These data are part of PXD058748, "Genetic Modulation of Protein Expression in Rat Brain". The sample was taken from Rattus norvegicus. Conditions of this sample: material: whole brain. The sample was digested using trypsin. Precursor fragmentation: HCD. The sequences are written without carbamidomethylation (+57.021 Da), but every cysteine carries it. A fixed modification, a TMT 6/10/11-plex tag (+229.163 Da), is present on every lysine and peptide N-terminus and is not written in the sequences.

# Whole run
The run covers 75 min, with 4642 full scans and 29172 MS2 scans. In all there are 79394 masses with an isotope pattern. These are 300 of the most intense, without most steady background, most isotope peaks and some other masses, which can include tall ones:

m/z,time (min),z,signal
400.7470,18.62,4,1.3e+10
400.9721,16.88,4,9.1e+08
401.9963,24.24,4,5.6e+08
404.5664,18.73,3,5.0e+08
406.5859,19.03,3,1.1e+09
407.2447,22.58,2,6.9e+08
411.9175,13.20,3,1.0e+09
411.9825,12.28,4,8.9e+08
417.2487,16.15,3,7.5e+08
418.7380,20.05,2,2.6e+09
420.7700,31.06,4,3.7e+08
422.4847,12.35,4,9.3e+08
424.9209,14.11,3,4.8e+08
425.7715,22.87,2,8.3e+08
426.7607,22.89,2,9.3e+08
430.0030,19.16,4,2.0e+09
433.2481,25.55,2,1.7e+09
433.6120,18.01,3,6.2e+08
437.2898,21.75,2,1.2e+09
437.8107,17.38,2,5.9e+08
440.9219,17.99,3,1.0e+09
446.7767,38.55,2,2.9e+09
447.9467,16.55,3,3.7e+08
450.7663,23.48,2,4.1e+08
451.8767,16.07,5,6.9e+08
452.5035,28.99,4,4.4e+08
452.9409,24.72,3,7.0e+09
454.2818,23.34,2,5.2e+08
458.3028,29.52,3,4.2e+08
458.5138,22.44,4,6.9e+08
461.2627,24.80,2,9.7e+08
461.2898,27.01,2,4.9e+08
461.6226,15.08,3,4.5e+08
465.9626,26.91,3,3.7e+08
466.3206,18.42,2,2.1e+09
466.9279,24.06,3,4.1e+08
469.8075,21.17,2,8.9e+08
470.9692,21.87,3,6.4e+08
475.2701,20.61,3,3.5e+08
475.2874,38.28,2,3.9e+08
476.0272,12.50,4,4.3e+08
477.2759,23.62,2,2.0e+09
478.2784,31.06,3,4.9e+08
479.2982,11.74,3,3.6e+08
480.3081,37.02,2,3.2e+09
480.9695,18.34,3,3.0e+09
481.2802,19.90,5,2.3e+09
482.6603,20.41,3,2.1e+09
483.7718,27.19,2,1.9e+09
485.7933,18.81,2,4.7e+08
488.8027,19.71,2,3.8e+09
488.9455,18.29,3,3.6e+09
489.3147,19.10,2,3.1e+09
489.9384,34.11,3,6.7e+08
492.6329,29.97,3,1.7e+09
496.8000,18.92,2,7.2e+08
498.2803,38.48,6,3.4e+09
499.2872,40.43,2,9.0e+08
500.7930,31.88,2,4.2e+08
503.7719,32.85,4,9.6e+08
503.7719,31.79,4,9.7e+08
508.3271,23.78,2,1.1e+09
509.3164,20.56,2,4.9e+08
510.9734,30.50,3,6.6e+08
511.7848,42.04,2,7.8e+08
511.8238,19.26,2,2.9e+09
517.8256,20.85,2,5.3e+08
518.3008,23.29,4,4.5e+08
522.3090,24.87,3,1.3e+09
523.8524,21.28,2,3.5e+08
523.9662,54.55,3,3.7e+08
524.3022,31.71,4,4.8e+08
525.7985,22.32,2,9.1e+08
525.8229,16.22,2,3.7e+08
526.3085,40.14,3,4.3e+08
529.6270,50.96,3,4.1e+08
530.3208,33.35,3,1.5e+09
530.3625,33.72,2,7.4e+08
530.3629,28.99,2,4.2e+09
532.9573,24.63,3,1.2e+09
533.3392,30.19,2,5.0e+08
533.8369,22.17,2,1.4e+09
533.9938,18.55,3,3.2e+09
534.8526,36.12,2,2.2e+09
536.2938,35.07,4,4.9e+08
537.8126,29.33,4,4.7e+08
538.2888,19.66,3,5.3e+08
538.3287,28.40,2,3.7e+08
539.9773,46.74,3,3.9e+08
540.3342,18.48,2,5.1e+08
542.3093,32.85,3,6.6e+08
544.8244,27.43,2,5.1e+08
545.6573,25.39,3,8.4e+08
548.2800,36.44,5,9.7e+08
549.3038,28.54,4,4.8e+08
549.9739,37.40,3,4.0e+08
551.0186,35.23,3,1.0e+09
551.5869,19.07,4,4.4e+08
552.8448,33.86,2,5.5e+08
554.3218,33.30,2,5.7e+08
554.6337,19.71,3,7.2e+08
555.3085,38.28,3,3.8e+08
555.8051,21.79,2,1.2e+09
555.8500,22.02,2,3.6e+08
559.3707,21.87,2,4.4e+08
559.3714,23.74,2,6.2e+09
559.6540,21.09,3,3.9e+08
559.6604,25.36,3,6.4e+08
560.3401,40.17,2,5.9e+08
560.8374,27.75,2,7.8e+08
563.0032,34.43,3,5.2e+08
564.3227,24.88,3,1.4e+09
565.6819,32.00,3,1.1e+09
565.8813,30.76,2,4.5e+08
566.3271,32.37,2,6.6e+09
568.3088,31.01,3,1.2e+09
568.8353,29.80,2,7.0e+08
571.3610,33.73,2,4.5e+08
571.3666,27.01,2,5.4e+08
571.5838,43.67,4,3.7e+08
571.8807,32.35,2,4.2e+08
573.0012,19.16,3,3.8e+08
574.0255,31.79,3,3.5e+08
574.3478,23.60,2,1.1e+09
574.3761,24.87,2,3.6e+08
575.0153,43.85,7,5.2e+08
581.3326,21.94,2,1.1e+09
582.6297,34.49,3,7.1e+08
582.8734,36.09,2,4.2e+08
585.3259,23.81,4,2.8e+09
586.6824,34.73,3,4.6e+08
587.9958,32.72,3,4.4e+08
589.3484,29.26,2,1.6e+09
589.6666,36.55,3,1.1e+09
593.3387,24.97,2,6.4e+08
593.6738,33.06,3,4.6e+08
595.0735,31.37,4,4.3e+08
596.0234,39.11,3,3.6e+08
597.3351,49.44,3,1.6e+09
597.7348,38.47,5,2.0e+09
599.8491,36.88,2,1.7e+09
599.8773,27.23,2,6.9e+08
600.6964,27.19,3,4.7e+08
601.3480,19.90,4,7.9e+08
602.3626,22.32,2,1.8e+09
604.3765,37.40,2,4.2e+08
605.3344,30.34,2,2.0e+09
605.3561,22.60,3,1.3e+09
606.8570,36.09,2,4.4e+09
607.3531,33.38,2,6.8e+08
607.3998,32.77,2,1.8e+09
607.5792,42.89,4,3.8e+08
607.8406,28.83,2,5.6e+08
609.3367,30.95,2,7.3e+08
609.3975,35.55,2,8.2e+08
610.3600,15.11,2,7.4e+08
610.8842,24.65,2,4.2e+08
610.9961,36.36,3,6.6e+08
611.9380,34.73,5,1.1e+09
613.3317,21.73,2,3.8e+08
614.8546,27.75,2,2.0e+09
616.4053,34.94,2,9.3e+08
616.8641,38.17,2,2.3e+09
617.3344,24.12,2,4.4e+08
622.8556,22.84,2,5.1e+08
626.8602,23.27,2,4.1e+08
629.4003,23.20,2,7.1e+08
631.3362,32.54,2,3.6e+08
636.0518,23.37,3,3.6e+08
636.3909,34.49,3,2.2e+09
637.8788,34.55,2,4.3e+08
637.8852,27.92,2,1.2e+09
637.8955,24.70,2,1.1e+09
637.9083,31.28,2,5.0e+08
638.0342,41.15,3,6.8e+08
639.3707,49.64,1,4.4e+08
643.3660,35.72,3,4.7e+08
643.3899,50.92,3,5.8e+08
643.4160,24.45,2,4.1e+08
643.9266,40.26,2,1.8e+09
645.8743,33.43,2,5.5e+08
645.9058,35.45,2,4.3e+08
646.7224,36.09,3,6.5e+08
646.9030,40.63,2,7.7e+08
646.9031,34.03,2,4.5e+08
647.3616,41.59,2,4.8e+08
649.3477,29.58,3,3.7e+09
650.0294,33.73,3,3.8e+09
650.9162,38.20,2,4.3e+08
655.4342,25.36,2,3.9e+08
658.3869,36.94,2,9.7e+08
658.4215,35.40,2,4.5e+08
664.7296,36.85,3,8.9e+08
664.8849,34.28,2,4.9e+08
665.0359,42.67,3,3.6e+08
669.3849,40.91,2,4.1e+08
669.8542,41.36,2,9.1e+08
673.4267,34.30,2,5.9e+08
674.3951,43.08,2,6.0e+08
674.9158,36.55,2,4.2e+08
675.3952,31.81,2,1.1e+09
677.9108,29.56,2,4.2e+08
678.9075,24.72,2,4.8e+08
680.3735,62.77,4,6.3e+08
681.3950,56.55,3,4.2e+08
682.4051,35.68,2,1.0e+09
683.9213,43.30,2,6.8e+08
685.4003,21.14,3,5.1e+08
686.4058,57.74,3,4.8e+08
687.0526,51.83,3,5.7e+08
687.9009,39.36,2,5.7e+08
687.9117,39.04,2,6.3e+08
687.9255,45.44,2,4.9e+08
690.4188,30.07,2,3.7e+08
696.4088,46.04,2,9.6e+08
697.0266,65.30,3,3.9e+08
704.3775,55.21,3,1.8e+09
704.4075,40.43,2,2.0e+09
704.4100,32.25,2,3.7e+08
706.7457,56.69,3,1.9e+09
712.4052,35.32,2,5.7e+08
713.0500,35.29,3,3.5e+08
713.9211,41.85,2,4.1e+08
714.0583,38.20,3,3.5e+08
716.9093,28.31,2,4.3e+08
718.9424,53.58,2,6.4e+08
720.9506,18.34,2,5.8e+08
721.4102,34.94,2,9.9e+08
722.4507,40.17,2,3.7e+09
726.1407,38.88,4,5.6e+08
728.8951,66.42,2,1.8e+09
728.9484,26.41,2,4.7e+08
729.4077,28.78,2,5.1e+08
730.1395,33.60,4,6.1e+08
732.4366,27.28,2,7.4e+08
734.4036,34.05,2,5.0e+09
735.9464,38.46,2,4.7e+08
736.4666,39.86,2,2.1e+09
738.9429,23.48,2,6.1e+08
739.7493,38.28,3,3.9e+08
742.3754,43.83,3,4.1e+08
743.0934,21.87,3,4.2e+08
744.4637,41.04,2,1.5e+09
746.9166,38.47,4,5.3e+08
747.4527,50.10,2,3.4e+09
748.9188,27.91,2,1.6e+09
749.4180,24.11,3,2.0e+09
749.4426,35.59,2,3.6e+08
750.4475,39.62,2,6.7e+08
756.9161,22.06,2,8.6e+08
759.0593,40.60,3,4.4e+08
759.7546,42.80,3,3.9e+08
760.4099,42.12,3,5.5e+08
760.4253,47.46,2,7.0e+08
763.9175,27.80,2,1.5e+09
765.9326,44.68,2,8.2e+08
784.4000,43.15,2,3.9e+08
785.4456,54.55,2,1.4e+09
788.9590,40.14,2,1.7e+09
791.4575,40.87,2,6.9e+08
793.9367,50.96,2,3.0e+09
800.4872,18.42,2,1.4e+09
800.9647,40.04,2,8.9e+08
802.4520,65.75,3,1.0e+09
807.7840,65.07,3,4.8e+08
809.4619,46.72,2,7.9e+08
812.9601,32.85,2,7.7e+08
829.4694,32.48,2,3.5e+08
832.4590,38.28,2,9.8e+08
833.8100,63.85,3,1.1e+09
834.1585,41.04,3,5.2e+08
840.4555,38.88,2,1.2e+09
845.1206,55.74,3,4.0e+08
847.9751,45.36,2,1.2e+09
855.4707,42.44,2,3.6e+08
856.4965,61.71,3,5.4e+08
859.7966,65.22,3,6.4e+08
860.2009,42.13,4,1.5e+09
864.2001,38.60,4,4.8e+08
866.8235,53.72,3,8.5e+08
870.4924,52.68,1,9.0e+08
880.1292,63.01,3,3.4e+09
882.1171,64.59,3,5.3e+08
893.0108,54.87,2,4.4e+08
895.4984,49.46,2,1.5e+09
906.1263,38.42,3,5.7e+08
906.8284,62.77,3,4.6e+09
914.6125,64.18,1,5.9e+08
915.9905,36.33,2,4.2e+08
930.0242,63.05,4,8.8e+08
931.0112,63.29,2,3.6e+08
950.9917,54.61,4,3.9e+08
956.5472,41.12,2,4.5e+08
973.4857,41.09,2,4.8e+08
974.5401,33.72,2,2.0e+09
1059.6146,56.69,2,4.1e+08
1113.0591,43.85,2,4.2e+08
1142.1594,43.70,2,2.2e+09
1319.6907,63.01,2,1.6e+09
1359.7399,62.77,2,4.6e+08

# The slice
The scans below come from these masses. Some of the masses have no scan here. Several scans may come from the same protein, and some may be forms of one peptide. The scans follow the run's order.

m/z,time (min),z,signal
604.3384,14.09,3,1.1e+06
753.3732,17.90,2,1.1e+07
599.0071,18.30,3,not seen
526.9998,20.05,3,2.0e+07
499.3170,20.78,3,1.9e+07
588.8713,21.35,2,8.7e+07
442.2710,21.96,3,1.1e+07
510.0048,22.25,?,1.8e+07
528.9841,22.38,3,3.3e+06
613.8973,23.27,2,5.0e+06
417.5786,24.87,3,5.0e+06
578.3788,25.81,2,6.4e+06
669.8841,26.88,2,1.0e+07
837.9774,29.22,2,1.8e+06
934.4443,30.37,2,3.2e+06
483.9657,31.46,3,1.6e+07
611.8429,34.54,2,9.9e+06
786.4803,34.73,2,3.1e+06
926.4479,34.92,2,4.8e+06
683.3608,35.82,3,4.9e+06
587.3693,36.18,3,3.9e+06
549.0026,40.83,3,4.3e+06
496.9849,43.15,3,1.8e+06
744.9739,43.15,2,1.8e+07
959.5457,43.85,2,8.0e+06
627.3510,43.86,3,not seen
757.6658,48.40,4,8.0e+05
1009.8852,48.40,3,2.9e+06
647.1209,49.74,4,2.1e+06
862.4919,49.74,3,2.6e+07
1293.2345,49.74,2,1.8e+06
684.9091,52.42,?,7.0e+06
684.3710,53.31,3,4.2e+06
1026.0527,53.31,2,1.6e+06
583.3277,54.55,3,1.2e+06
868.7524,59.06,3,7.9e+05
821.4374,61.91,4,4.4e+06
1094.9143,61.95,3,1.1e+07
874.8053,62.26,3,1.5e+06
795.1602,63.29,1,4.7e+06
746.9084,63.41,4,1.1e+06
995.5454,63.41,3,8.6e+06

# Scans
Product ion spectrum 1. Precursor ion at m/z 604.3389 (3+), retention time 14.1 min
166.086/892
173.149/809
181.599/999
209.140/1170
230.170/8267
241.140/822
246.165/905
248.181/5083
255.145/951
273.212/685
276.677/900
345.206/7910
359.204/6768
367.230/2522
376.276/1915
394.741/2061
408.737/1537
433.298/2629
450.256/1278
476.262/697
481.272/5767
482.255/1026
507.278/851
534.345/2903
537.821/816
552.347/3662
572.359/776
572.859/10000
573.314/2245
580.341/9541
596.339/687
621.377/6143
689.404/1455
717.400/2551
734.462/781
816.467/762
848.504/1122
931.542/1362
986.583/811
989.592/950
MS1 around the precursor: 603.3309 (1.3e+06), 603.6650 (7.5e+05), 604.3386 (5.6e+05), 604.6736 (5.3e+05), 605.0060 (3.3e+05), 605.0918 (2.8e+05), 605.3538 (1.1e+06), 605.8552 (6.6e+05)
Peptide call: HNVHVM(ox)NISTGK 0.99
From: WD repeat domain 13 (Wdr13, G3V6Q3)
Matched peaks: 230.170 (intact tag) | 241.140 (b2^2+) | 359.204 (b4^2+) | 367.230 (b1) | 376.276 (y1) | 408.737 (b5^2+) | 433.298 (y2) | 481.272 (b2) | 482.255 (b6^2+) | 534.345 (y3) | 552.347 (a3) | 580.341 (b3) | 621.377 (y4) | 689.404 (a4) | 717.400 (b4) | 734.462 (y5) | 816.467 (b5) | 848.504 (y6) | 931.542 (y7-CH4SO)

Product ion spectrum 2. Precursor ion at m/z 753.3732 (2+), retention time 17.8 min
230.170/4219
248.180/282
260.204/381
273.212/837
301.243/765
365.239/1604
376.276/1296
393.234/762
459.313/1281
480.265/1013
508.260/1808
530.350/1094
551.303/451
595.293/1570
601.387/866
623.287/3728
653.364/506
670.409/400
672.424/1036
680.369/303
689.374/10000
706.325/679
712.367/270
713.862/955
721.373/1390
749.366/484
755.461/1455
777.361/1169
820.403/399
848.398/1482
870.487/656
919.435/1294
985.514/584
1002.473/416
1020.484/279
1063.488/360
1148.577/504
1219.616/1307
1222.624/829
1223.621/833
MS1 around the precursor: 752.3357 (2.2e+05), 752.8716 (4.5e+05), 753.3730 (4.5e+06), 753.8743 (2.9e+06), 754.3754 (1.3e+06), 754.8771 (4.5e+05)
Peptide call: YDDM(ox)ASAMK 0.55; YDDM(ox)AAAM(ox)K 0.05
From: 14-3-3 protein eta (Ywhah, P68511), if the peptide is right
Matched peaks for the first candidate: 230.170 (intact tag) | 365.239 (a1) | 376.276 (y1) | 393.234 (b1) | 480.265 (a2) | 508.260 (b2) | 595.293 (a3) | 623.287 (b3) | 706.325 (b4-CH4SO) | 721.373 (precursor-CH4SO^2+) | 777.361 (b5-CH4SO)

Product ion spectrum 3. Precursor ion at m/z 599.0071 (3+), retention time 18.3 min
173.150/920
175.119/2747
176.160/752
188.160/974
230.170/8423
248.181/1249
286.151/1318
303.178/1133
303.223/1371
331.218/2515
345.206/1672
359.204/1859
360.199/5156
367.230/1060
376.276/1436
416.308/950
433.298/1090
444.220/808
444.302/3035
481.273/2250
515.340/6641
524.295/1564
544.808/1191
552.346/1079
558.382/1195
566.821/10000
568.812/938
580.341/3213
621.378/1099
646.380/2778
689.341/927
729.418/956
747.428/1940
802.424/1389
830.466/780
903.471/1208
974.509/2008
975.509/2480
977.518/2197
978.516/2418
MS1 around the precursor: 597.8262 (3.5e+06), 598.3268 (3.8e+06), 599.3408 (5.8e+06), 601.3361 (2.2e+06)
Compared with scan 1, this peptide measures about 16.00 Da lighter. The peaks in common include that scan's b1, b2, b3, b4^2+, y1, y2 and y4.
Peptide call: HNVHVMNISTGK 0.99
From: WD repeat domain 13 (Wdr13, G3V6Q3)
Matched peaks: 230.170 (intact tag) | 359.204 (b4^2+) | 367.230 (b1) | 376.276 (y1) | 433.298 (y2) | 481.273 (b2) | 552.346 (a3) | 580.341 (b3) | 621.378 (y4)

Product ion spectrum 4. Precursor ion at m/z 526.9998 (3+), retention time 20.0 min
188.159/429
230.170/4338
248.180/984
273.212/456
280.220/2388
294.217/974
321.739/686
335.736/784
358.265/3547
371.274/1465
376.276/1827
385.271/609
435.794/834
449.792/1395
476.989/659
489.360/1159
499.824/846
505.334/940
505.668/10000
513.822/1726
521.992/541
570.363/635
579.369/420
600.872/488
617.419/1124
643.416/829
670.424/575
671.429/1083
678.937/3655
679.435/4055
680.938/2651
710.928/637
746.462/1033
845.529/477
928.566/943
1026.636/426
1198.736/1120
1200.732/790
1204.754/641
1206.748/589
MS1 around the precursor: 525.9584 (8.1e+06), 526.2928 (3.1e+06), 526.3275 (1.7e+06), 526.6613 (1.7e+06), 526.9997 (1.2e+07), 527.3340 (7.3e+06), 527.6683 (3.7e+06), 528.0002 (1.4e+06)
Peptide call: KM(ox)VEQLK 0.90
From: Guanine nucleotide-binding protein subunit gamma (Gng3, A6HZV1)
Matched peaks: 230.170 (intact tag) | 294.217 (b1^2+) | 358.265 (y1-H2O) | 376.276 (y1) | 489.360 (y2) | 505.668 (precursor-CH4SO^3+) | 617.419 (y3) | 746.462 (y4) | 845.529 (y5) | 928.566 (y6-CH4SO) | 1026.636 (b5-CH4SO)

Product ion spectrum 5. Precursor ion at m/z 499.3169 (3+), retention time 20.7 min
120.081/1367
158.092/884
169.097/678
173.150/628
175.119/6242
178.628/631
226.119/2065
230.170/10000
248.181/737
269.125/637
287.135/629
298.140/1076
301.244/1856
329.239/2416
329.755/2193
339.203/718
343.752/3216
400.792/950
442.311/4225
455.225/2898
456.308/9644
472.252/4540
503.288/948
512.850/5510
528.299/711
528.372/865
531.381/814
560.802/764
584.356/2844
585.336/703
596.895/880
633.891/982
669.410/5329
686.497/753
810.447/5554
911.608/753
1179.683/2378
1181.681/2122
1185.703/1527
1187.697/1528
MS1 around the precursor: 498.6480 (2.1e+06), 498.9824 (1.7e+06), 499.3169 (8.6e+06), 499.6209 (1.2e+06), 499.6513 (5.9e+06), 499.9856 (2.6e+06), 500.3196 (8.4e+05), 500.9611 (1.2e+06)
Peptide call: VKPQIPAER 0.99
From: Ubiquitin carboxyl-terminal hydrolase 8 (Usp8, D3ZN39)
Matched peaks: 158.092 (y1-NH3) | 169.097 (int. PA) | 175.119 (y1) | 226.119 (int. PQ) | 230.170 (intact tag) | 287.135 (y2-NH3) | 298.140 (int. PAE) | 301.244 (a1) | 329.239 (b1) | 339.203 (int. PQI) | 343.752 (b2^2+) | 455.225 (y4-NH3) | 456.308 (b4^2+) | 472.252 (y4) | 512.850 (b5^2+) | 584.356 (y8^2+) | 585.336 (y5) | 596.895 (b7^2+) | 686.497 (b2) | 810.447 (y7) | 911.608 (b4)

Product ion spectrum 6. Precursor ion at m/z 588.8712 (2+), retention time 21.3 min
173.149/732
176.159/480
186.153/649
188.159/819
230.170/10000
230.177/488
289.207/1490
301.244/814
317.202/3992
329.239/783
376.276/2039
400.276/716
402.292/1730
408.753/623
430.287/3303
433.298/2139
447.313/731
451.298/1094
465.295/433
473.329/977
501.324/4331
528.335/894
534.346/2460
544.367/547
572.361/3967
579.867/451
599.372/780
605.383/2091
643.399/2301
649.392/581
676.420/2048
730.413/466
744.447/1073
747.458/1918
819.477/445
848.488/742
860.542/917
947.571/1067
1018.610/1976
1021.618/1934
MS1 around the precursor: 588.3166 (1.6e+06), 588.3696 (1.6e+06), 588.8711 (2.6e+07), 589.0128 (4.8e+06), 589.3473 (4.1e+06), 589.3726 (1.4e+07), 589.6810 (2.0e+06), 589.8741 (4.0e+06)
Peptide call: SLAAATGK 0.99
From: Somatostatin (Sst, P60042)
Matched peaks: 230.170 (intact tag) | 289.207 (a1) | 317.202 (b1) | 376.276 (y1) | 402.292 (a2) | 430.287 (b2) | 433.298 (y2) | 473.329 (a3) | 501.324 (b3) | 534.346 (y3) | 544.367 (a4) | 572.361 (b4) | 579.867 (precursor-H2O^2+) | 605.383 (y4) | 643.399 (b5) | 676.420 (y5) | 744.447 (b6) | 747.458 (y6) | 860.542 (y7)

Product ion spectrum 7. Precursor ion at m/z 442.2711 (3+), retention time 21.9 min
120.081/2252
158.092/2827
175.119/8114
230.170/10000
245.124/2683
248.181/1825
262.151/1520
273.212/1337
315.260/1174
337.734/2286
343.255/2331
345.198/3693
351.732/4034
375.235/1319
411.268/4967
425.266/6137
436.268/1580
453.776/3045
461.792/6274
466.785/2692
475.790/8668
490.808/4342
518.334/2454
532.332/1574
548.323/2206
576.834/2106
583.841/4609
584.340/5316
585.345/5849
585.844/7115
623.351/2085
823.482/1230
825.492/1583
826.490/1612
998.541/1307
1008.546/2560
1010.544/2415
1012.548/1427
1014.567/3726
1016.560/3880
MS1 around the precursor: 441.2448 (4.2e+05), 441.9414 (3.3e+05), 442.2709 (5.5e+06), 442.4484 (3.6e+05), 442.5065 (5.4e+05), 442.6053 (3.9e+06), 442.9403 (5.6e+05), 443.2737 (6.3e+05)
Peptide call: DKFTISR 0.99
From: Ig-like domain-containing protein (A0ABK0M4I6)
Matched peaks: 120.081 (immonium F) | 158.092 (y1-NH3) | 175.119 (y1) | 230.170 (intact tag) | 245.124 (y2-NH3) | 262.151 (y2) | 345.198 (b1) | 351.732 (b2^2+) | 375.235 (y3) | 425.266 (b3^2+) | 436.268 (precursor-H2O^3+) | 466.785 (b4-H2O^2+) | 475.790 (b4^2+) | 490.808 (y6^2+) | 532.332 (b5^2+) | 623.351 (y5)

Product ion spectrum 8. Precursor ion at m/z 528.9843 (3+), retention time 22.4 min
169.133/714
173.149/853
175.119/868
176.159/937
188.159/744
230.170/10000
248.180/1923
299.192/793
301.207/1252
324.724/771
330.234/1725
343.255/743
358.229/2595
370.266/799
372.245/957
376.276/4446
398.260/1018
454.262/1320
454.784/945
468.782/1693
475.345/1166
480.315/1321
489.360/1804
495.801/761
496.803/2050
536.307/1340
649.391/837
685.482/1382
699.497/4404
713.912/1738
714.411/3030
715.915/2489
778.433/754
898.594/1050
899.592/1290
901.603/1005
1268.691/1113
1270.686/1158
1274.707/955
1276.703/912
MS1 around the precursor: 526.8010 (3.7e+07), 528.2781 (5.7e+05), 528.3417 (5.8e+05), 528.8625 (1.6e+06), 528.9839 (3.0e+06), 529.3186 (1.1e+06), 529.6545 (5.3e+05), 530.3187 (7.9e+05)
Peptide call: GKYEICK 0.90
From: Poly [ADP-ribose] polymerase (Tnks, A0ABK0LGN7)
Matched peaks: 230.170 (intact tag) | 376.276 (y1) | 468.782 (b4^2+) | 536.307 (y2) | 649.391 (y3) | 778.433 (y4)

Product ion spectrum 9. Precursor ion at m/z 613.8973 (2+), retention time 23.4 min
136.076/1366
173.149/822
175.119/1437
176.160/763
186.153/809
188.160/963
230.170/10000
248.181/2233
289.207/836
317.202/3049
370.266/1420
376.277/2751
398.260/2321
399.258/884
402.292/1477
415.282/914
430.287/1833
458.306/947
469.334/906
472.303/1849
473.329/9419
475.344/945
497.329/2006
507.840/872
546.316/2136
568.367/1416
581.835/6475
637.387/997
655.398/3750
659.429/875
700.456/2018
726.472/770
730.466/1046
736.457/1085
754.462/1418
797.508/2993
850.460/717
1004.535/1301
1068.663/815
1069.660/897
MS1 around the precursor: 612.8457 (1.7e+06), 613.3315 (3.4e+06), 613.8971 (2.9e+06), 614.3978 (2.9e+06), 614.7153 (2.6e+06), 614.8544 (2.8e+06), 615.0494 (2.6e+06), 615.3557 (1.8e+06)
Peptide call: PAVASVPK 0.99
From: Ubiquitin carboxyl-terminal hydrolase 8 (Usp8, D3ZN39)
Matched peaks: 230.170 (intact tag) | 370.266 (a2) | 376.277 (y1) | 398.260 (b2) | 469.334 (a3) | 473.329 (y2) | 497.329 (b3) | 568.367 (b4) | 637.387 (b5-H2O) | 655.398 (b5) | 659.429 (y4) | 726.472 (a6) | 730.466 (y5) | 736.457 (b6-H2O) | 754.462 (b6)

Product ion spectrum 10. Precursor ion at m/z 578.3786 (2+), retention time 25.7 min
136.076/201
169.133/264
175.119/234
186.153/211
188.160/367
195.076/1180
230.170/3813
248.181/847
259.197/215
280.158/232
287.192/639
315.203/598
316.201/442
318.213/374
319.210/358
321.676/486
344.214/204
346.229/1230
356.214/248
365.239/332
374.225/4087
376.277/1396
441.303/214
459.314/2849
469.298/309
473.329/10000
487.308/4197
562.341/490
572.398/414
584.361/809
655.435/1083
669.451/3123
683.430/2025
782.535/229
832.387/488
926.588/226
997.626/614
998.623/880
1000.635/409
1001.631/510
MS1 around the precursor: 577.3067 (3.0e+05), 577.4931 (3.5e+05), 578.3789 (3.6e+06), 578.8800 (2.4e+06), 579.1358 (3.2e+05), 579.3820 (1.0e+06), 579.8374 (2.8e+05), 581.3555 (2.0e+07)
Peptide call: GSIPVPK 0.99
From: Prickle planar cell polarity protein 2 (Prickle2, A0ABK0LLG8)
Matched peaks: 230.170 (intact tag) | 259.197 (a1) | 287.192 (b1) | 346.229 (a2) | 356.214 (b2-H2O) | 374.225 (b2) | 376.277 (y1) | 459.314 (a3) | 469.298 (b3-H2O) | 473.329 (y2) | 487.308 (b3) | 572.398 (y3) | 584.361 (b4) | 655.435 (a5) | 669.451 (y4) | 683.430 (b5) | 782.535 (y5)

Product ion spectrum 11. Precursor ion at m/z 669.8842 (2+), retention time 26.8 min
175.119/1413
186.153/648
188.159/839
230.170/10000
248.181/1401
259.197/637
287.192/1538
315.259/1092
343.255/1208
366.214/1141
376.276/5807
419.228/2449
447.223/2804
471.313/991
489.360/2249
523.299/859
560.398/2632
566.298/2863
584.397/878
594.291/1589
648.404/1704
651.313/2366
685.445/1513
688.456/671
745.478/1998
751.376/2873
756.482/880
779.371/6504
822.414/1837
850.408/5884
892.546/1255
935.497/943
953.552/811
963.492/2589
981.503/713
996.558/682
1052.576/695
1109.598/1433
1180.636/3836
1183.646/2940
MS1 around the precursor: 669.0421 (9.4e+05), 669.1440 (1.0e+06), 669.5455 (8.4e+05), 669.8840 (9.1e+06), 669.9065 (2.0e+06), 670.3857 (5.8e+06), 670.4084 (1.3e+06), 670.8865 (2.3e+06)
Peptide call: GCFGQAIK 0.99
From: LIM domain kinase 1 (Limk1, P53669)
Matched peaks: 230.170 (intact tag) | 259.197 (a1) | 287.192 (b1) | 376.276 (y1) | 419.228 (a2) | 447.223 (b2) | 489.360 (y2) | 560.398 (y3) | 566.298 (a3) | 594.291 (b3) | 651.313 (b4) | 688.456 (y4) | 745.478 (y5) | 751.376 (a5) | 779.371 (b5) | 822.414 (a6) | 850.408 (b6) | 892.546 (y6) | 935.497 (a7) | 963.492 (b7) | 1052.576 (y7)

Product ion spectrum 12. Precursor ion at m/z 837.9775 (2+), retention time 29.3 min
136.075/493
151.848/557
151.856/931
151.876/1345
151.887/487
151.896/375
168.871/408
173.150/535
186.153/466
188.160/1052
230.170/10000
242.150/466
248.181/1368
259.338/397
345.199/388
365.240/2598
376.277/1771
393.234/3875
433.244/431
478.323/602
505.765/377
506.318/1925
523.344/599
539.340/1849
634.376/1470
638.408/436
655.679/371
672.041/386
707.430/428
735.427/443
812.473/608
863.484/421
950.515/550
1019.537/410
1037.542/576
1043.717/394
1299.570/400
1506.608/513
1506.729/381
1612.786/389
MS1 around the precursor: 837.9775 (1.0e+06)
Peptide call: YLQTQSSVYK 0.99
From: Substance-P receptor (Tacr1, P14600)
Matched peaks: 136.075 (immonium Y) | 230.170 (intact tag) | 242.150 (int. LQ) | 365.240 (a1) | 376.277 (y1) | 393.234 (b1) | 478.323 (a2) | 506.318 (b2) | 539.340 (y2) | 634.376 (b3) | 638.408 (y3) | 707.430 (y4-H2O) | 735.427 (b4) | 812.473 (y5) | 863.484 (b5) | 950.515 (b6) | 1019.537 (b7-H2O) | 1037.542 (b7)

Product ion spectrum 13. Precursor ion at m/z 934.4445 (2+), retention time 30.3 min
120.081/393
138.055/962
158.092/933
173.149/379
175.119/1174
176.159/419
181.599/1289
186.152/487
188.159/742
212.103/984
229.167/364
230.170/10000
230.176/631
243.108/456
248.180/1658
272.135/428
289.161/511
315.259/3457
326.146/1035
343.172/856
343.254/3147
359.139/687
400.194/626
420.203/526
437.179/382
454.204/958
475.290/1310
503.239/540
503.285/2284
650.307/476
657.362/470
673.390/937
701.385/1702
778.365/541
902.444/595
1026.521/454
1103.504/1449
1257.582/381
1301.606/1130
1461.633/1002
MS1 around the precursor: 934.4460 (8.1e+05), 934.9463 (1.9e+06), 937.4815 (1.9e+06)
Peptide call: ICPTPNNQFM(ox)MGGR 0.95; ICPTPNNQFMM(ox)GGR 0.05
From: Ras GTPase-activating protein 1 (Rasa1, P50904)
Matched peaks for the first candidate: 120.081 (immonium F) | 158.092 (y1-NH3) | 175.119 (y1) | 230.170 (intact tag) | 272.135 (y3-NH3) | 289.161 (y3) | 315.259 (a1) | 326.146 (int. PNN) | 343.254 (b1) | 359.139 (int. CPT) | 420.203 (y4) | 454.204 (int. PNNQ) | 475.290 (a2) | 503.239 (y5-CH4SO) | 503.285 (b2) | 650.307 (y6-CH4SO) | 673.390 (a4) | 701.385 (b4) | 778.365 (y7-CH4SO) | 902.444 (precursor-CH4SO^2+) | 1026.521 (b7) | 1103.504 (y10-CH4SO) | 1301.606 (y12-CH4SO) | 1461.633 (y13-CH4SO)

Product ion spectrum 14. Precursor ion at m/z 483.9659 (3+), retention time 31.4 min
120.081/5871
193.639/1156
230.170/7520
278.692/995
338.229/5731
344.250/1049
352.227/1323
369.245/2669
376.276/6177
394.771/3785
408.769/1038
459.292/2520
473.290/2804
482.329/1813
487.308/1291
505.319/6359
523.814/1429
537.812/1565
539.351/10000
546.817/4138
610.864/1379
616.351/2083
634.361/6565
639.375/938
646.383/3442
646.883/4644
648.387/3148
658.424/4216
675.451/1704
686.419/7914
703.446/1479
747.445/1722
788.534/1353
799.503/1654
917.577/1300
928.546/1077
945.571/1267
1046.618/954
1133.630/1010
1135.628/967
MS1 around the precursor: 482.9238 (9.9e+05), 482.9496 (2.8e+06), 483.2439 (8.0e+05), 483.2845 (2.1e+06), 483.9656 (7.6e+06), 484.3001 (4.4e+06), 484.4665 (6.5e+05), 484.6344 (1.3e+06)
Peptide call: RLGFLEEK 0.99
From: A-type potassium channel modulatory protein DPP6 (Dpp6, P46101)
Matched peaks: 120.081 (immonium F) | 193.639 (b1^2+) | 230.170 (intact tag) | 278.692 (b3^2+) | 352.227 (b4^2+) | 376.276 (y1) | 408.769 (b5^2+) | 473.290 (b6^2+) | 482.329 (b2-NH3) | 487.308 (y2-H2O) | 505.319 (y2) | 523.814 (y7-H2O^2+) | 537.812 (b7^2+) | 539.351 (b3-NH3) | 616.351 (y3-H2O) | 634.361 (y3) | 675.451 (a4) | 686.419 (b4-NH3) | 703.446 (b4) | 747.445 (y4) | 799.503 (b5-NH3) | 917.577 (a6) | 928.546 (b6-NH3) | 945.571 (b6) | 1046.618 (y7-H2O)

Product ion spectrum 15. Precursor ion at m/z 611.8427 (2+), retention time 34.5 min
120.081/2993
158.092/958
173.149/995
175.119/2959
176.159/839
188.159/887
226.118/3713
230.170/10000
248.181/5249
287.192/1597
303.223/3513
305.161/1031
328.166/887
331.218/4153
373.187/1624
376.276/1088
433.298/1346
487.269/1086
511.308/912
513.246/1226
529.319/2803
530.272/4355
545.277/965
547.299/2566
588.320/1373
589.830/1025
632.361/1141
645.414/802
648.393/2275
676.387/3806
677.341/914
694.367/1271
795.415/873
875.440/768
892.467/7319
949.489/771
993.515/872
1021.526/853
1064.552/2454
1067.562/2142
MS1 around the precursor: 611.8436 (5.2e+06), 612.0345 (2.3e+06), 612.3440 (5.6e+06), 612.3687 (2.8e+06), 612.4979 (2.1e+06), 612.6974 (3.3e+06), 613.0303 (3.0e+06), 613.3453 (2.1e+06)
Peptide call: TPTFPQFR 0.99
From: WD repeat domain 13 (Wdr13, G3V6Q3)
Matched peaks: 120.081 (immonium F) | 158.092 (y1-NH3) | 175.119 (y1) | 226.118 (int. PQ) | 230.170 (intact tag) | 303.223 (a1) | 305.161 (y2-NH3) | 331.218 (b1) | 373.187 (int. FPQ) | 511.308 (b3-H2O) | 529.319 (b3) | 530.272 (y4-NH3) | 547.299 (y4) | 648.393 (a4) | 676.387 (b4) | 677.341 (y5-NH3) | 694.367 (y5) | 795.415 (y6) | 875.440 (y7-NH3) | 892.467 (y7)

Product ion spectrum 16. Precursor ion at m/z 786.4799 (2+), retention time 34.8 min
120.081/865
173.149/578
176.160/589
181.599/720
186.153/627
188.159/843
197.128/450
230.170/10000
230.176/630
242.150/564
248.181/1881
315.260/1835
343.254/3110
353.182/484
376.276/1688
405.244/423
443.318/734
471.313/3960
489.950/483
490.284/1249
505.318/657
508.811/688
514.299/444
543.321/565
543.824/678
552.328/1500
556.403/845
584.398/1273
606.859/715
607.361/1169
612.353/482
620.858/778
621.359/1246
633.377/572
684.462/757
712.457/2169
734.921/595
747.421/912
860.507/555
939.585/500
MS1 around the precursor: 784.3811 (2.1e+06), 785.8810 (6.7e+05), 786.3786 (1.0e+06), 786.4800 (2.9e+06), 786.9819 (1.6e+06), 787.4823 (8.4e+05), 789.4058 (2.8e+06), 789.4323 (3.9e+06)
Peptide call: LQLQLNQEK 0.99
From: Ribosomal protein S6 kinase related (Bltp2, F1LSX1)
Matched peaks: 230.170 (intact tag) | 315.260 (a1) | 343.254 (b1) | 376.276 (y1) | 443.318 (a2) | 471.313 (b2) | 505.318 (y2) | 556.403 (a3) | 584.398 (b3) | 633.377 (y3) | 684.462 (a4) | 712.457 (b4) | 747.421 (y4) | 860.507 (y5) | 939.585 (b6)

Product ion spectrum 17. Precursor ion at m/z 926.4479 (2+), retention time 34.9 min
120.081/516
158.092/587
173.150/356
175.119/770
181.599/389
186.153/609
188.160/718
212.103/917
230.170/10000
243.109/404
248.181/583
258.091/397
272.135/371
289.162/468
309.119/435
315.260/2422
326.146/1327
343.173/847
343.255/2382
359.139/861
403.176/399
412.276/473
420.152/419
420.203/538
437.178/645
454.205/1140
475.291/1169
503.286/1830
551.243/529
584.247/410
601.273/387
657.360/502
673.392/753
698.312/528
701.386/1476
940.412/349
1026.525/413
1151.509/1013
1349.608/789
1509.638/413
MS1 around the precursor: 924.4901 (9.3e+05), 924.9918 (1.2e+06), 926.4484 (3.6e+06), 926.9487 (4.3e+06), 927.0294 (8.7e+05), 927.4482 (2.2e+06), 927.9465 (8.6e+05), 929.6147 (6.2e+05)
Against scan 13, this peptide measures about 15.99 Da lighter. Recurring here: scan 13's b1, b2, b4, b7, y1, y3 and y4.
Peptide call: ICPTPNNQFMMGGR 0.99
From: Ras GTPase-activating protein 1 (Rasa1, P50904)
Matched peaks: 120.081 (immonium F) | 158.092 (y1-NH3) | 175.119 (y1) | 212.103 (int. PN) | 230.170 (intact tag) | 243.109 (int. NQ) | 258.091 (int. CP) | 272.135 (y3-NH3) | 289.162 (y3) | 315.260 (a1) | 326.146 (int. PNN) | 343.255 (b1) | 359.139 (int. CPT) | 403.176 (y4-NH3) | 420.203 (y4) | 454.205 (int. PNNQ) | 475.291 (a2) | 503.286 (b2) | 551.243 (y5) | 601.273 (int. PNNQF) | 673.392 (a4) | 698.312 (y6) | 701.386 (b4) | 940.412 (y8) | 1026.525 (b7) | 1151.509 (y10) | 1349.608 (y12) | 1509.638 (y13)

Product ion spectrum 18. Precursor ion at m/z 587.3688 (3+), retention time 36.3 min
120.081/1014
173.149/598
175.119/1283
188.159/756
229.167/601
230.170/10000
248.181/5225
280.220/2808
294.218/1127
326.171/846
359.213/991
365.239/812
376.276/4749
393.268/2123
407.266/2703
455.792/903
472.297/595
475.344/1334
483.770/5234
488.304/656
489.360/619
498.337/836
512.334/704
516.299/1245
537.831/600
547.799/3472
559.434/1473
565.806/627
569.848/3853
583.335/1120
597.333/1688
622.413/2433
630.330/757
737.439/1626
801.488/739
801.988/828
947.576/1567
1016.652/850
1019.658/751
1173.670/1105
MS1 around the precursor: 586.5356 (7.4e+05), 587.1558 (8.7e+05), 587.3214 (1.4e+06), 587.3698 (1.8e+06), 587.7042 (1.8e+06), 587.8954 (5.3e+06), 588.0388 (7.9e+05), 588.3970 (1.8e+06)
Peptide call: KPEPLDFVK 0.99
From: Zinc finger protein Pegasus (Ikzf5, A6HWW7)
Matched peaks: 120.081 (immonium F) | 230.170 (intact tag) | 294.218 (b1^2+) | 326.171 (int. PLD) | 376.276 (y1) | 407.266 (b3^2+) | 455.792 (b4^2+) | 475.344 (y2) | 512.334 (b5^2+) | 559.434 (a1) | 569.848 (b6^2+) | 622.413 (y3) | 737.439 (y4) | 947.576 (y6) | 1173.670 (y8)

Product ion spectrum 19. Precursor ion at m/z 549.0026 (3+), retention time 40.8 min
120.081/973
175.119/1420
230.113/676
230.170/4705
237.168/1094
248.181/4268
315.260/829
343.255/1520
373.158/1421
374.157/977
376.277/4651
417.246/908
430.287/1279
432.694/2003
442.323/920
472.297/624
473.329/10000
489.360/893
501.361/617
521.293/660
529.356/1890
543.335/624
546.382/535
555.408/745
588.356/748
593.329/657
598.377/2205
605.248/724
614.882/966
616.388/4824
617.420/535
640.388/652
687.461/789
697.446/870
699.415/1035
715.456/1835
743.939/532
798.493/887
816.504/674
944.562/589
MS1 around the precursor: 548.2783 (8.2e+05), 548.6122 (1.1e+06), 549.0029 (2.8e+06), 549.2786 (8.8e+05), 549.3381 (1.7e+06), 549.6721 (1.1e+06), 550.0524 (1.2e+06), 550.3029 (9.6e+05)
Peptide call: LSVSVTQLDPK 0.99
From: Actin-binding protein WASF1 (Wasf1, Q5BJU7)
Matched peaks: 230.113 (int. TQ) | 230.170 (intact tag) | 237.168 (y2^2+) | 315.260 (a1) | 343.255 (b1) | 376.277 (y1) | 430.287 (b2) | 473.329 (y2) | 501.361 (a3) | 529.356 (b3) | 588.356 (y3) | 598.377 (b4-H2O) | 616.388 (b4) | 687.461 (a5) | 697.446 (b5-H2O) | 715.456 (b5) | 798.493 (b6-H2O) | 816.504 (b6) | 944.562 (b7)

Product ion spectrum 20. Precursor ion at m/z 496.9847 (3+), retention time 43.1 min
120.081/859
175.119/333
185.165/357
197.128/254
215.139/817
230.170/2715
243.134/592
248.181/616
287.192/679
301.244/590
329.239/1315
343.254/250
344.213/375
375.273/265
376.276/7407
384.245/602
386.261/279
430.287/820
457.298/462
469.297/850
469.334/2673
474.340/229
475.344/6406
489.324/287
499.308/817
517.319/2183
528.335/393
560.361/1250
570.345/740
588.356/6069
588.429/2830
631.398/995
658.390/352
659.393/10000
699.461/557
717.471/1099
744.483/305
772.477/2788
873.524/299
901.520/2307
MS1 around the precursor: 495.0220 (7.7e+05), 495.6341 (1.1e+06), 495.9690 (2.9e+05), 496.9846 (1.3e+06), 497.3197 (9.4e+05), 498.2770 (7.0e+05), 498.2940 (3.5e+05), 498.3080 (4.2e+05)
Peptide call: VTSAALELVK 0.99
From: Phospholipid transfer protein (Pltp, E9PSP1)
Matched peaks: 215.139 (int. LE-CO) | 230.170 (intact tag) | 243.134 (int. LE) | 301.244 (a1) | 329.239 (b1) | 376.276 (y1) | 430.287 (b2) | 475.344 (y2) | 489.324 (a3) | 499.308 (b3-H2O) | 517.319 (b3) | 560.361 (a4) | 570.345 (b4-H2O) | 588.356 (b4) | 588.429 (y3) | 631.398 (a5) | 659.393 (b5) | 699.461 (y4-H2O) | 717.471 (y4) | 744.483 (a6) | 772.477 (b6) | 873.524 (a7) | 901.520 (b7)

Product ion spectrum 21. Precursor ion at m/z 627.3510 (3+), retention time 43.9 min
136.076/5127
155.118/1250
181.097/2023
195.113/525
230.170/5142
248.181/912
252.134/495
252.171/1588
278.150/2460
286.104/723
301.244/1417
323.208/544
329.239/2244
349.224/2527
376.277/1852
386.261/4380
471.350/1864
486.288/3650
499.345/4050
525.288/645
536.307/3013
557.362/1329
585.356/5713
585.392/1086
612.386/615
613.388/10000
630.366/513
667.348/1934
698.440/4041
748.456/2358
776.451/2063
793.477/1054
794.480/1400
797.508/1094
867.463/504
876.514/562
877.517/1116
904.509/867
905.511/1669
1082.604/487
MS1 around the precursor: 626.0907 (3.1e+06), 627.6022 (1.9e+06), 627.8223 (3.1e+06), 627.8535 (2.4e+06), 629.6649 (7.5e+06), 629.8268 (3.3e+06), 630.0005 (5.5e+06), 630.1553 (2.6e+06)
Peptide call: AANVLVSESLMCK 0.99
From: Tyrosine-protein kinase Lyn (Lyn, Q07014)
Matched peaks: 230.170 (intact tag) | 376.277 (y1) | 486.288 (b3) | 536.307 (y2) | 557.362 (a4) | 585.356 (b4) | 667.348 (y3) | 698.440 (b5) | 797.508 (b6) | 867.463 (y5) | 1082.604 (b9-H2O)

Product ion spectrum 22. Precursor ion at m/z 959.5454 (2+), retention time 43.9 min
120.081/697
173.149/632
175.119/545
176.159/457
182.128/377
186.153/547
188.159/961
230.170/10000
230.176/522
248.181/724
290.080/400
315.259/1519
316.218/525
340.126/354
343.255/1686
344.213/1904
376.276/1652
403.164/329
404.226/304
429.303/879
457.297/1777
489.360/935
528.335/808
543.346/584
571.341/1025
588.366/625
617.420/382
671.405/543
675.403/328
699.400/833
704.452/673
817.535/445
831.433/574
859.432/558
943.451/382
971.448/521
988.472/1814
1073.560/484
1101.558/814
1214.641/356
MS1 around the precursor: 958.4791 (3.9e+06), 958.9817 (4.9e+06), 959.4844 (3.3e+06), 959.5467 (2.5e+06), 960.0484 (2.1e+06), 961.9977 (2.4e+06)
Peptide call: LNNQCELLSQLK 0.99
From: Coiled coil domain containing 88A (Ccdc88a, A0ABK0LW68)
Matched peaks: 230.170 (intact tag) | 290.080 (int. CE) | 315.259 (a1) | 343.255 (b1) | 376.276 (y1) | 403.164 (int. CEL) | 429.303 (a2) | 457.297 (b2) | 489.360 (y2) | 543.346 (a3) | 571.341 (b3) | 617.420 (y3) | 671.405 (a4) | 699.400 (b4) | 704.452 (y4) | 817.535 (y5) | 831.433 (a5) | 859.432 (b5) | 971.448 (b6-NH3) | 988.472 (b6) | 1073.560 (a7) | 1101.558 (b7) | 1214.641 (b8)

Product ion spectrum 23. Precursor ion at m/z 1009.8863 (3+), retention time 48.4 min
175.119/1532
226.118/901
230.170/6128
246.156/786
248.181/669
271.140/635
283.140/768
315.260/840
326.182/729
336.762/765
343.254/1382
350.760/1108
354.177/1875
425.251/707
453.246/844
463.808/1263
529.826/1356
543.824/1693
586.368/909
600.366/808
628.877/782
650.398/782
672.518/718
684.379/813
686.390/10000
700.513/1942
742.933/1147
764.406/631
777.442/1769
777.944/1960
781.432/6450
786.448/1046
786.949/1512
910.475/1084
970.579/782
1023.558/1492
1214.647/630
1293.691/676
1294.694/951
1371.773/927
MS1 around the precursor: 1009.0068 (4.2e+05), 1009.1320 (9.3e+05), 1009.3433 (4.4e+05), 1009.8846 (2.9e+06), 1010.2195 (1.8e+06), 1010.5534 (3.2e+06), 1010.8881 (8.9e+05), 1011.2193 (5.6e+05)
Peptide call: LKPECLGDISVGNVLEPGAGAVM(ox)AR 0.90
From: 3-ketoacyl-CoA thiolase A, peroxisomal (Acaa1a, P21775)
Matched peaks: 175.119 (y1) | 226.118 (int. PGA) | 230.170 (intact tag) | 246.156 (y2) | 271.140 (int. VGN) | 283.140 (int. PGAG) | 315.260 (a1) | 343.254 (b1) | 350.760 (b2^2+) | 354.177 (int. PGAGA) | 453.246 (int. PGAGAV) | 463.808 (b4^2+) | 543.824 (b5^2+) | 600.366 (b6^2+) | 628.877 (b7^2+) | 672.518 (a2) | 684.379 (y8-CH4SO) | 686.390 (b8^2+) | 700.513 (b2) | 742.933 (b9^2+) | 777.442 (b10-H2O^2+) | 777.944 (b10-H2O^2+ isotope) | 781.432 (y9-CH4SO) | 786.448 (b10^2+) | 786.949 (b10^2+ isotope) | 910.475 (y10-CH4SO) | 1023.558 (y11-CH4SO) | 1293.691 (y14-CH4SO) | 1294.694 (y14-CH4SO isotope) | 1371.773 (b8)

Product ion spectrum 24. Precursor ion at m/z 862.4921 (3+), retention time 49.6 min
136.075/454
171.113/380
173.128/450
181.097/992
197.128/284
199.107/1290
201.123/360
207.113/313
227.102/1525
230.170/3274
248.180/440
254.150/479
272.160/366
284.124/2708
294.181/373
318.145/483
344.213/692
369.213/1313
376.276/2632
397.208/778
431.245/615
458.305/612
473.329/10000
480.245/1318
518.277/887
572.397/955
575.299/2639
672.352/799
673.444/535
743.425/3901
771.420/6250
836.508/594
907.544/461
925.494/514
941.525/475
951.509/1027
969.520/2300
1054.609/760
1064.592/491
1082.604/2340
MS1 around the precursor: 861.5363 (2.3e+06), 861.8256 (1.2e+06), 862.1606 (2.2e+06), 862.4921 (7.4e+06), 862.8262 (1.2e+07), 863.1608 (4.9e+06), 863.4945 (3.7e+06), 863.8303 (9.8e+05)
Peptide call: NSSGPVPTLPEGITVAYTVPK 0.99
From: Ubiquitin-like modifier-activating enzyme 5 (Uba5, Q5M7A4)
Matched peaks: 136.075 (immonium Y) | 171.113 (int. GI) | 173.128 (int. TV-CO) | 181.097 (int. PT-H2O) | 197.128 (int. PV) | 199.107 (int. PT) | 201.123 (int. TV) | 227.102 (int. PE) | 230.170 (intact tag) | 254.150 (int. GPV) | 272.160 (int. GIT) | 284.124 (int. PEG) | 294.181 (int. PVP) | 344.213 (b1) | 376.276 (y1) | 397.208 (int. LPEG) | 431.245 (b2) | 473.329 (y2) | 518.277 (b3) | 572.397 (y3) | 575.299 (b4) | 672.352 (b5) | 673.444 (y4) | 743.425 (y12-H2O^2+) | 771.420 (b6) | 836.508 (y5) | 907.544 (y6) | 941.525 (a8) | 951.509 (b8-H2O) | 969.520 (b8) | 1054.609 (a9) | 1064.592 (b9-H2O) | 1082.604 (b9)

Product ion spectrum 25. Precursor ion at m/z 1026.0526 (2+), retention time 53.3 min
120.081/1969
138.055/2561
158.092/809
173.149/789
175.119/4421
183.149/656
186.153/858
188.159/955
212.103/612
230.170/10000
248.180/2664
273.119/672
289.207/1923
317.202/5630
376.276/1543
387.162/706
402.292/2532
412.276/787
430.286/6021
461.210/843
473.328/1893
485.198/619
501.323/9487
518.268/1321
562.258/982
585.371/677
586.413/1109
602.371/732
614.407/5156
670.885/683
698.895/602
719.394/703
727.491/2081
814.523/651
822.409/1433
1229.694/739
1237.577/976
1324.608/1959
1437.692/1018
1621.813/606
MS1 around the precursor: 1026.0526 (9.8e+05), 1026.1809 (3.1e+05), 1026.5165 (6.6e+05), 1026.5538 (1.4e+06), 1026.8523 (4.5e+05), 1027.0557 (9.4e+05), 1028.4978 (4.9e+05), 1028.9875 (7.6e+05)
Peptide call: SLALLSGGTAEFITGNDR 0.99
From: von Willebrand factor A domain-containing protein 5A (Vwa5al1, D4A1U8)
Matched peaks: 120.081 (immonium F) | 158.092 (y1-NH3) | 175.119 (y1) | 230.170 (intact tag) | 273.119 (y2-NH3) | 289.207 (a1) | 317.202 (b1) | 387.162 (y3-NH3) | 402.292 (a2) | 412.276 (b2-H2O) | 430.286 (b2) | 461.210 (y4) | 473.328 (a3) | 501.323 (b3) | 562.258 (y5) | 586.413 (a4) | 614.407 (b4) | 727.491 (b5) | 814.523 (b6) | 822.409 (y7) | 1229.694 (b11) | 1237.577 (y12) | 1324.608 (y13) | 1437.692 (y14) | 1621.813 (y16)

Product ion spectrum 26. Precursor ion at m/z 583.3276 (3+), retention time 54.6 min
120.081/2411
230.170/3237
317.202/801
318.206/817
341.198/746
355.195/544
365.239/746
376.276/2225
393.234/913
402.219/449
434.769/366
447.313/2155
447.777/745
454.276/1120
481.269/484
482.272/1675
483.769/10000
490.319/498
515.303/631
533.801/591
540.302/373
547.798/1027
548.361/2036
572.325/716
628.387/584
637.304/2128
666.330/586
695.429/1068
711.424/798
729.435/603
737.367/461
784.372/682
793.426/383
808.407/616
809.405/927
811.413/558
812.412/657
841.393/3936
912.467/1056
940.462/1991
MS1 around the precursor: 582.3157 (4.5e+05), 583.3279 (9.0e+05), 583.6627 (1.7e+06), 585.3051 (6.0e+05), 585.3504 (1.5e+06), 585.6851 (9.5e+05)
Peptide call: YEDFGVLFTAK 0.99
From: Plasma alpha-L-fucosidase (Fuca2, Q6AYS4)
Matched peaks: 120.081 (immonium F) | 230.170 (intact tag) | 365.239 (a1) | 376.276 (y1) | 393.234 (b1) | 447.313 (y2) | 548.361 (y3) | 637.304 (b3) | 695.429 (y4) | 784.372 (b4) | 841.393 (b5) | 912.467 (a6) | 940.462 (b6)

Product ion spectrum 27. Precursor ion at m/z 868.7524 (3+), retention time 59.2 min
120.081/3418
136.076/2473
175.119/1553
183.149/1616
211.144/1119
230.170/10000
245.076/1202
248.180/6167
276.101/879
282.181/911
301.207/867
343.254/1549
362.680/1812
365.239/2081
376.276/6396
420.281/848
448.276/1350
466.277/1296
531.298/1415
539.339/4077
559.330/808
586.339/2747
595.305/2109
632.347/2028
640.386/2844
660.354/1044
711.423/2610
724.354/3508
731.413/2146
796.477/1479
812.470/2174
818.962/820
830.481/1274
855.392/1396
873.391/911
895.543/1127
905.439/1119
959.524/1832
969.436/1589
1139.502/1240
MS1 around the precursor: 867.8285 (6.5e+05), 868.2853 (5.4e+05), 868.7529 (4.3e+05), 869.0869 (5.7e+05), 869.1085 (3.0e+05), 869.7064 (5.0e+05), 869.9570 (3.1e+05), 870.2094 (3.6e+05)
Peptide call: AFM(ox)EMNSTMFDELTATYK 0.99
From: Serine/threonine-protein phosphatase 2A 56 kDa regulatory subunit (Ppp2r5e, A0ABK0LBC2)
Matched peaks: 120.081 (immonium F) | 136.076 (immonium Y) | 230.170 (intact tag) | 245.076 (int. DE) | 301.207 (b1) | 376.276 (y1) | 420.281 (a2) | 448.276 (b2) | 539.339 (y2) | 595.305 (b3) | 640.386 (y3) | 660.354 (b4-CH4SO) | 711.423 (y4) | 724.354 (b4) | 812.470 (y5) | 855.392 (b5) | 905.439 (b6-CH4SO) | 969.436 (b6) | 1139.502 (b8-H2O)

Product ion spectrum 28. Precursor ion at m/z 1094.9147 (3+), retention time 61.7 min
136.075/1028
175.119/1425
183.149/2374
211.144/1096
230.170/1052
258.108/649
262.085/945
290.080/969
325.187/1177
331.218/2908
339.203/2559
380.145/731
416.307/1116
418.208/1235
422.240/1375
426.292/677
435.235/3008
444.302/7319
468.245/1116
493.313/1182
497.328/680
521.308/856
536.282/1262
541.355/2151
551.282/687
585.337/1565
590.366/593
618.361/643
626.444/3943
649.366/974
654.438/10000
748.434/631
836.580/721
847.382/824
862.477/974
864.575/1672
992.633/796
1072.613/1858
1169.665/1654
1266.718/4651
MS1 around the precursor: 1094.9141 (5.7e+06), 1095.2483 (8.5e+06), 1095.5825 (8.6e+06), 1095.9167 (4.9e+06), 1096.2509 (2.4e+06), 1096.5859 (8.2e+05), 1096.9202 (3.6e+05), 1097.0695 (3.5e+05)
Peptide call: TLPIPLQETYDVCEQPPPLNVLTPYR 0.99
From: Actin-binding protein WASF1 (Wasf1, Q5BJU7)
Matched peaks: 136.075 (immonium Y) | 175.119 (y1) | 183.149 (int. LP-CO) | 211.144 (int. LP) | 230.170 (intact tag) | 258.108 (int. QE) | 262.085 (int. CE-CO) | 290.080 (int. CE) | 325.187 (y5^2+) | 331.218 (b1) | 339.203 (int. PLQ) | 380.145 (int. TYD) | 416.307 (a2) | 418.208 (y3-NH3) | 422.240 (int. PPLN) | 426.292 (b2-H2O) | 435.235 (y3) | 444.302 (b2) | 468.245 (int. PLQE) | 521.308 (int. PPLNV) | 536.282 (y4) | 541.355 (b3) | 585.337 (y10^2+) | 618.361 (int. PPPLNV) | 626.444 (a4) | 649.366 (y5) | 654.438 (b4) | 748.434 (y6) | 836.580 (a6) | 862.477 (y7) | 864.575 (b6) | 992.633 (b7) | 1072.613 (y9) | 1169.665 (y10) | 1266.718 (y11)

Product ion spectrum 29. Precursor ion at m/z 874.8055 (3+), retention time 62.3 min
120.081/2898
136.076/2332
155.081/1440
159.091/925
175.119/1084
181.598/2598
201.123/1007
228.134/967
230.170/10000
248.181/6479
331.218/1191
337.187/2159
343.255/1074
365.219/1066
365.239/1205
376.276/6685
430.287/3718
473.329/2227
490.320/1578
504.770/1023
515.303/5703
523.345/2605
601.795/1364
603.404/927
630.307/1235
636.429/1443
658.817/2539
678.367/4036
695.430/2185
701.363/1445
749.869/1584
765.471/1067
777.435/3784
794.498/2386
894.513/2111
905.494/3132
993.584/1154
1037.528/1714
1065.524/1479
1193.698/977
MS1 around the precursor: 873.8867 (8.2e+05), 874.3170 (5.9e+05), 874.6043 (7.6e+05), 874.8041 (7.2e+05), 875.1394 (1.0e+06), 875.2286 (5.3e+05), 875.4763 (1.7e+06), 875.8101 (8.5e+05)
Peptide call: IGDYVQCHGGISLVEELFK 0.99
From: histidine--tRNA ligase (Hars2, F1M9C9)
Matched peaks: 120.081 (immonium F) | 136.076 (immonium Y) | 201.123 (int. IS) | 228.134 (int. VQ) | 230.170 (intact tag) | 343.255 (b1) | 376.276 (y1) | 515.303 (b3) | 523.345 (y2) | 601.795 (b8^2+) | 630.307 (b9^2+) | 636.429 (y3) | 658.817 (b10^2+) | 678.367 (b4) | 749.869 (b12-H2O^2+) | 765.471 (y4) | 777.435 (b5) | 894.513 (y5) | 905.494 (b6) | 993.584 (y6) | 1037.528 (a7) | 1065.524 (b7) | 1193.698 (y8)

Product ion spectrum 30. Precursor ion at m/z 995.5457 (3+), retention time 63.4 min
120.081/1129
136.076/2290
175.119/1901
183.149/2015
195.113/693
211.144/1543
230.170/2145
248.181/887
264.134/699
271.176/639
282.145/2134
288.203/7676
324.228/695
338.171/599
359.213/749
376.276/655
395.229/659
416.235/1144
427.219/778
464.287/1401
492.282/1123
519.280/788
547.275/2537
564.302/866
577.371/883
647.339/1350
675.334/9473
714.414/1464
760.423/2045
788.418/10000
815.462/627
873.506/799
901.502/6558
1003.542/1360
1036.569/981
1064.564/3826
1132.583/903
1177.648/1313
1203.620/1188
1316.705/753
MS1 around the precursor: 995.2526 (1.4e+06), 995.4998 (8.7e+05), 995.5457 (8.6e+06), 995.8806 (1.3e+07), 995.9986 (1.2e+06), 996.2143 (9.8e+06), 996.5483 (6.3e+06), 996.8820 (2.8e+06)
Peptide call: EGMQLIYLPPSPLLAESTTPITDIR 0.99
From: Nardilysin (Nrdc, P47245)
Matched peaks: 136.076 (immonium Y) | 175.119 (y1) | 183.149 (int. LP-CO) | 195.113 (int. PP) | 211.144 (int. LP) | 230.170 (intact tag) | 264.134 (int. PPS-H2O) | 271.176 (y2-NH3) | 282.145 (int. PPS) | 288.203 (y2) | 324.228 (int. PLL) | 359.213 (b1) | 395.229 (int. LPPS) | 416.235 (b2) | 427.219 (int. PITD) | 492.282 (int. PPSPL) | 519.280 (a3) | 547.275 (b3) | 647.339 (a4) | 675.334 (b4) | 714.414 (y6) | 760.423 (a5) | 788.418 (b5) | 815.462 (y7) | 873.506 (a6) | 901.502 (b6) | 1003.542 (y9) | 1036.569 (a7) | 1064.564 (b7) | 1132.583 (y10) | 1177.648 (b8) | 1203.620 (y11) | 1316.705 (y12)

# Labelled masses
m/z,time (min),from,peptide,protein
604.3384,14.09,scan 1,HNVHVM(ox)NISTGK,Wdr13
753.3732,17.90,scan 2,YDDM(ox)ASAMK (uncertain),"Ywhah, if the peptide is right"
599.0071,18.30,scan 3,HNVHVMNISTGK,Wdr13
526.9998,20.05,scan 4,KM(ox)VEQLK,Gng3
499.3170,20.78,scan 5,VKPQIPAER,Usp8
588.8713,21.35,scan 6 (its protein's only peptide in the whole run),SLAAATGK,Sst (rests on one peptide)
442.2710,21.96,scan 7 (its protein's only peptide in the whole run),DKFTISR,Ig-like domain-containing protein (A0ABK0M4I6) (rests on one peptide)
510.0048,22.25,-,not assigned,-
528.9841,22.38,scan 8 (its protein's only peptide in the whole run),GKYEICK,Tnks (rests on one peptide)
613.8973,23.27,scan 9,PAVASVPK,Usp8
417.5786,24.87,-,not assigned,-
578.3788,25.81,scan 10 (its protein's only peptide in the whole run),GSIPVPK,Prickle2 (rests on one peptide)
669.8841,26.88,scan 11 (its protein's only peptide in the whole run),GCFGQAIK,Limk1 (rests on one peptide)
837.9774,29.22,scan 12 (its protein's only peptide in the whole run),YLQTQSSVYK,Tacr1 (rests on one peptide)
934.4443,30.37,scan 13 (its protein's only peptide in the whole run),ICPTPNNQFM(ox)MGGR (site uncertain),Rasa1 (rests on one peptide)
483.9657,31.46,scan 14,RLGFLEEK,Dpp6
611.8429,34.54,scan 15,TPTFPQFR,Wdr13
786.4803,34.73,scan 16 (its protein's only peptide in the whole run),LQLQLNQEK,Bltp2 (rests on one peptide)
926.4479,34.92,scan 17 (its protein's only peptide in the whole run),ICPTPNNQFMMGGR,Rasa1 (rests on one peptide)
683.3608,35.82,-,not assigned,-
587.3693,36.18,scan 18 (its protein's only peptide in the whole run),KPEPLDFVK,Ikzf5 (rests on one peptide)
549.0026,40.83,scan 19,LSVSVTQLDPK,Wasf1
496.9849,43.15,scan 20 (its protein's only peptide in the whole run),VTSAALELVK,Pltp (rests on one peptide)
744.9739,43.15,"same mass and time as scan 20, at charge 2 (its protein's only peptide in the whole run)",VTSAALELVK,Pltp (rests on one peptide)
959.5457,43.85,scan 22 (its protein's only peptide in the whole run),LNNQCELLSQLK,Ccdc88a (rests on one peptide)
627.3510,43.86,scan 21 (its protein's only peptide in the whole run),AANVLVSESLMCK,Lyn (rests on one peptide)
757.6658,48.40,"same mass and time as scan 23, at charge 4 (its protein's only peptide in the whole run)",LKPECLGDISVGNVLEPGAGAVM(ox)AR,Acaa1a (rests on one peptide)
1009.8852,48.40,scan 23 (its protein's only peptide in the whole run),LKPECLGDISVGNVLEPGAGAVM(ox)AR,Acaa1a (rests on one peptide)
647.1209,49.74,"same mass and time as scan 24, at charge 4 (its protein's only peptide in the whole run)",NSSGPVPTLPEGITVAYTVPK,Uba5 (rests on one peptide)
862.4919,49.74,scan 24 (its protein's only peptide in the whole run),NSSGPVPTLPEGITVAYTVPK,Uba5 (rests on one peptide)
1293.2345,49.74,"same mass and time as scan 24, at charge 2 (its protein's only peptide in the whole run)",NSSGPVPTLPEGITVAYTVPK,Uba5 (rests on one peptide)
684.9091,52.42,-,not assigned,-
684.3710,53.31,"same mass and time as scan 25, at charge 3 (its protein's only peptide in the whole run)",SLALLSGGTAEFITGNDR,Vwa5al1 (rests on one peptide)
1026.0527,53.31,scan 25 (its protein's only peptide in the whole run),SLALLSGGTAEFITGNDR,Vwa5al1 (rests on one peptide)
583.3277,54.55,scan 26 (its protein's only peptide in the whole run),YEDFGVLFTAK,Fuca2 (rests on one peptide)
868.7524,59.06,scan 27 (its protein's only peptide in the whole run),AFM(ox)EMNSTMFDELTATYK,Ppp2r5e (rests on one peptide)
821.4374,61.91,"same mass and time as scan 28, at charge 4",TLPIPLQETYDVCEQPPPLNVLTPYR,Wasf1
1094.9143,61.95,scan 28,TLPIPLQETYDVCEQPPPLNVLTPYR,Wasf1
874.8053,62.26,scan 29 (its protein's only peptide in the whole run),IGDYVQCHGGISLVEELFK,Hars2 (rests on one peptide)
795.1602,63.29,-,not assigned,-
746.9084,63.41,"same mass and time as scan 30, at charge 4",EGMQLIYLPPSPLLAESTTPITDIR,Nrdc
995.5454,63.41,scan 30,EGMQLIYLPPSPLLAESTTPITDIR,Nrdc

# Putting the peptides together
- Scans 1, 3 and 15: 2 peptides of WD repeat domain 13 (Wdr13, G3V6Q3). These scans cover residues 20-27 and 283-294 of its 485 residues.
- Scans 5 and 9: 2 peptides of Ubiquitin carboxyl-terminal hydrolase 8 (Usp8, D3ZN39). These scans cover residues 2-9 and 661-669 of its 1081 residues.
- Scans 19 and 28: 2 peptides of Actin-binding protein WASF1 (Wasf1, Q5BJU7). These scans cover residues 76-86 and 116-141 of its 559 residues.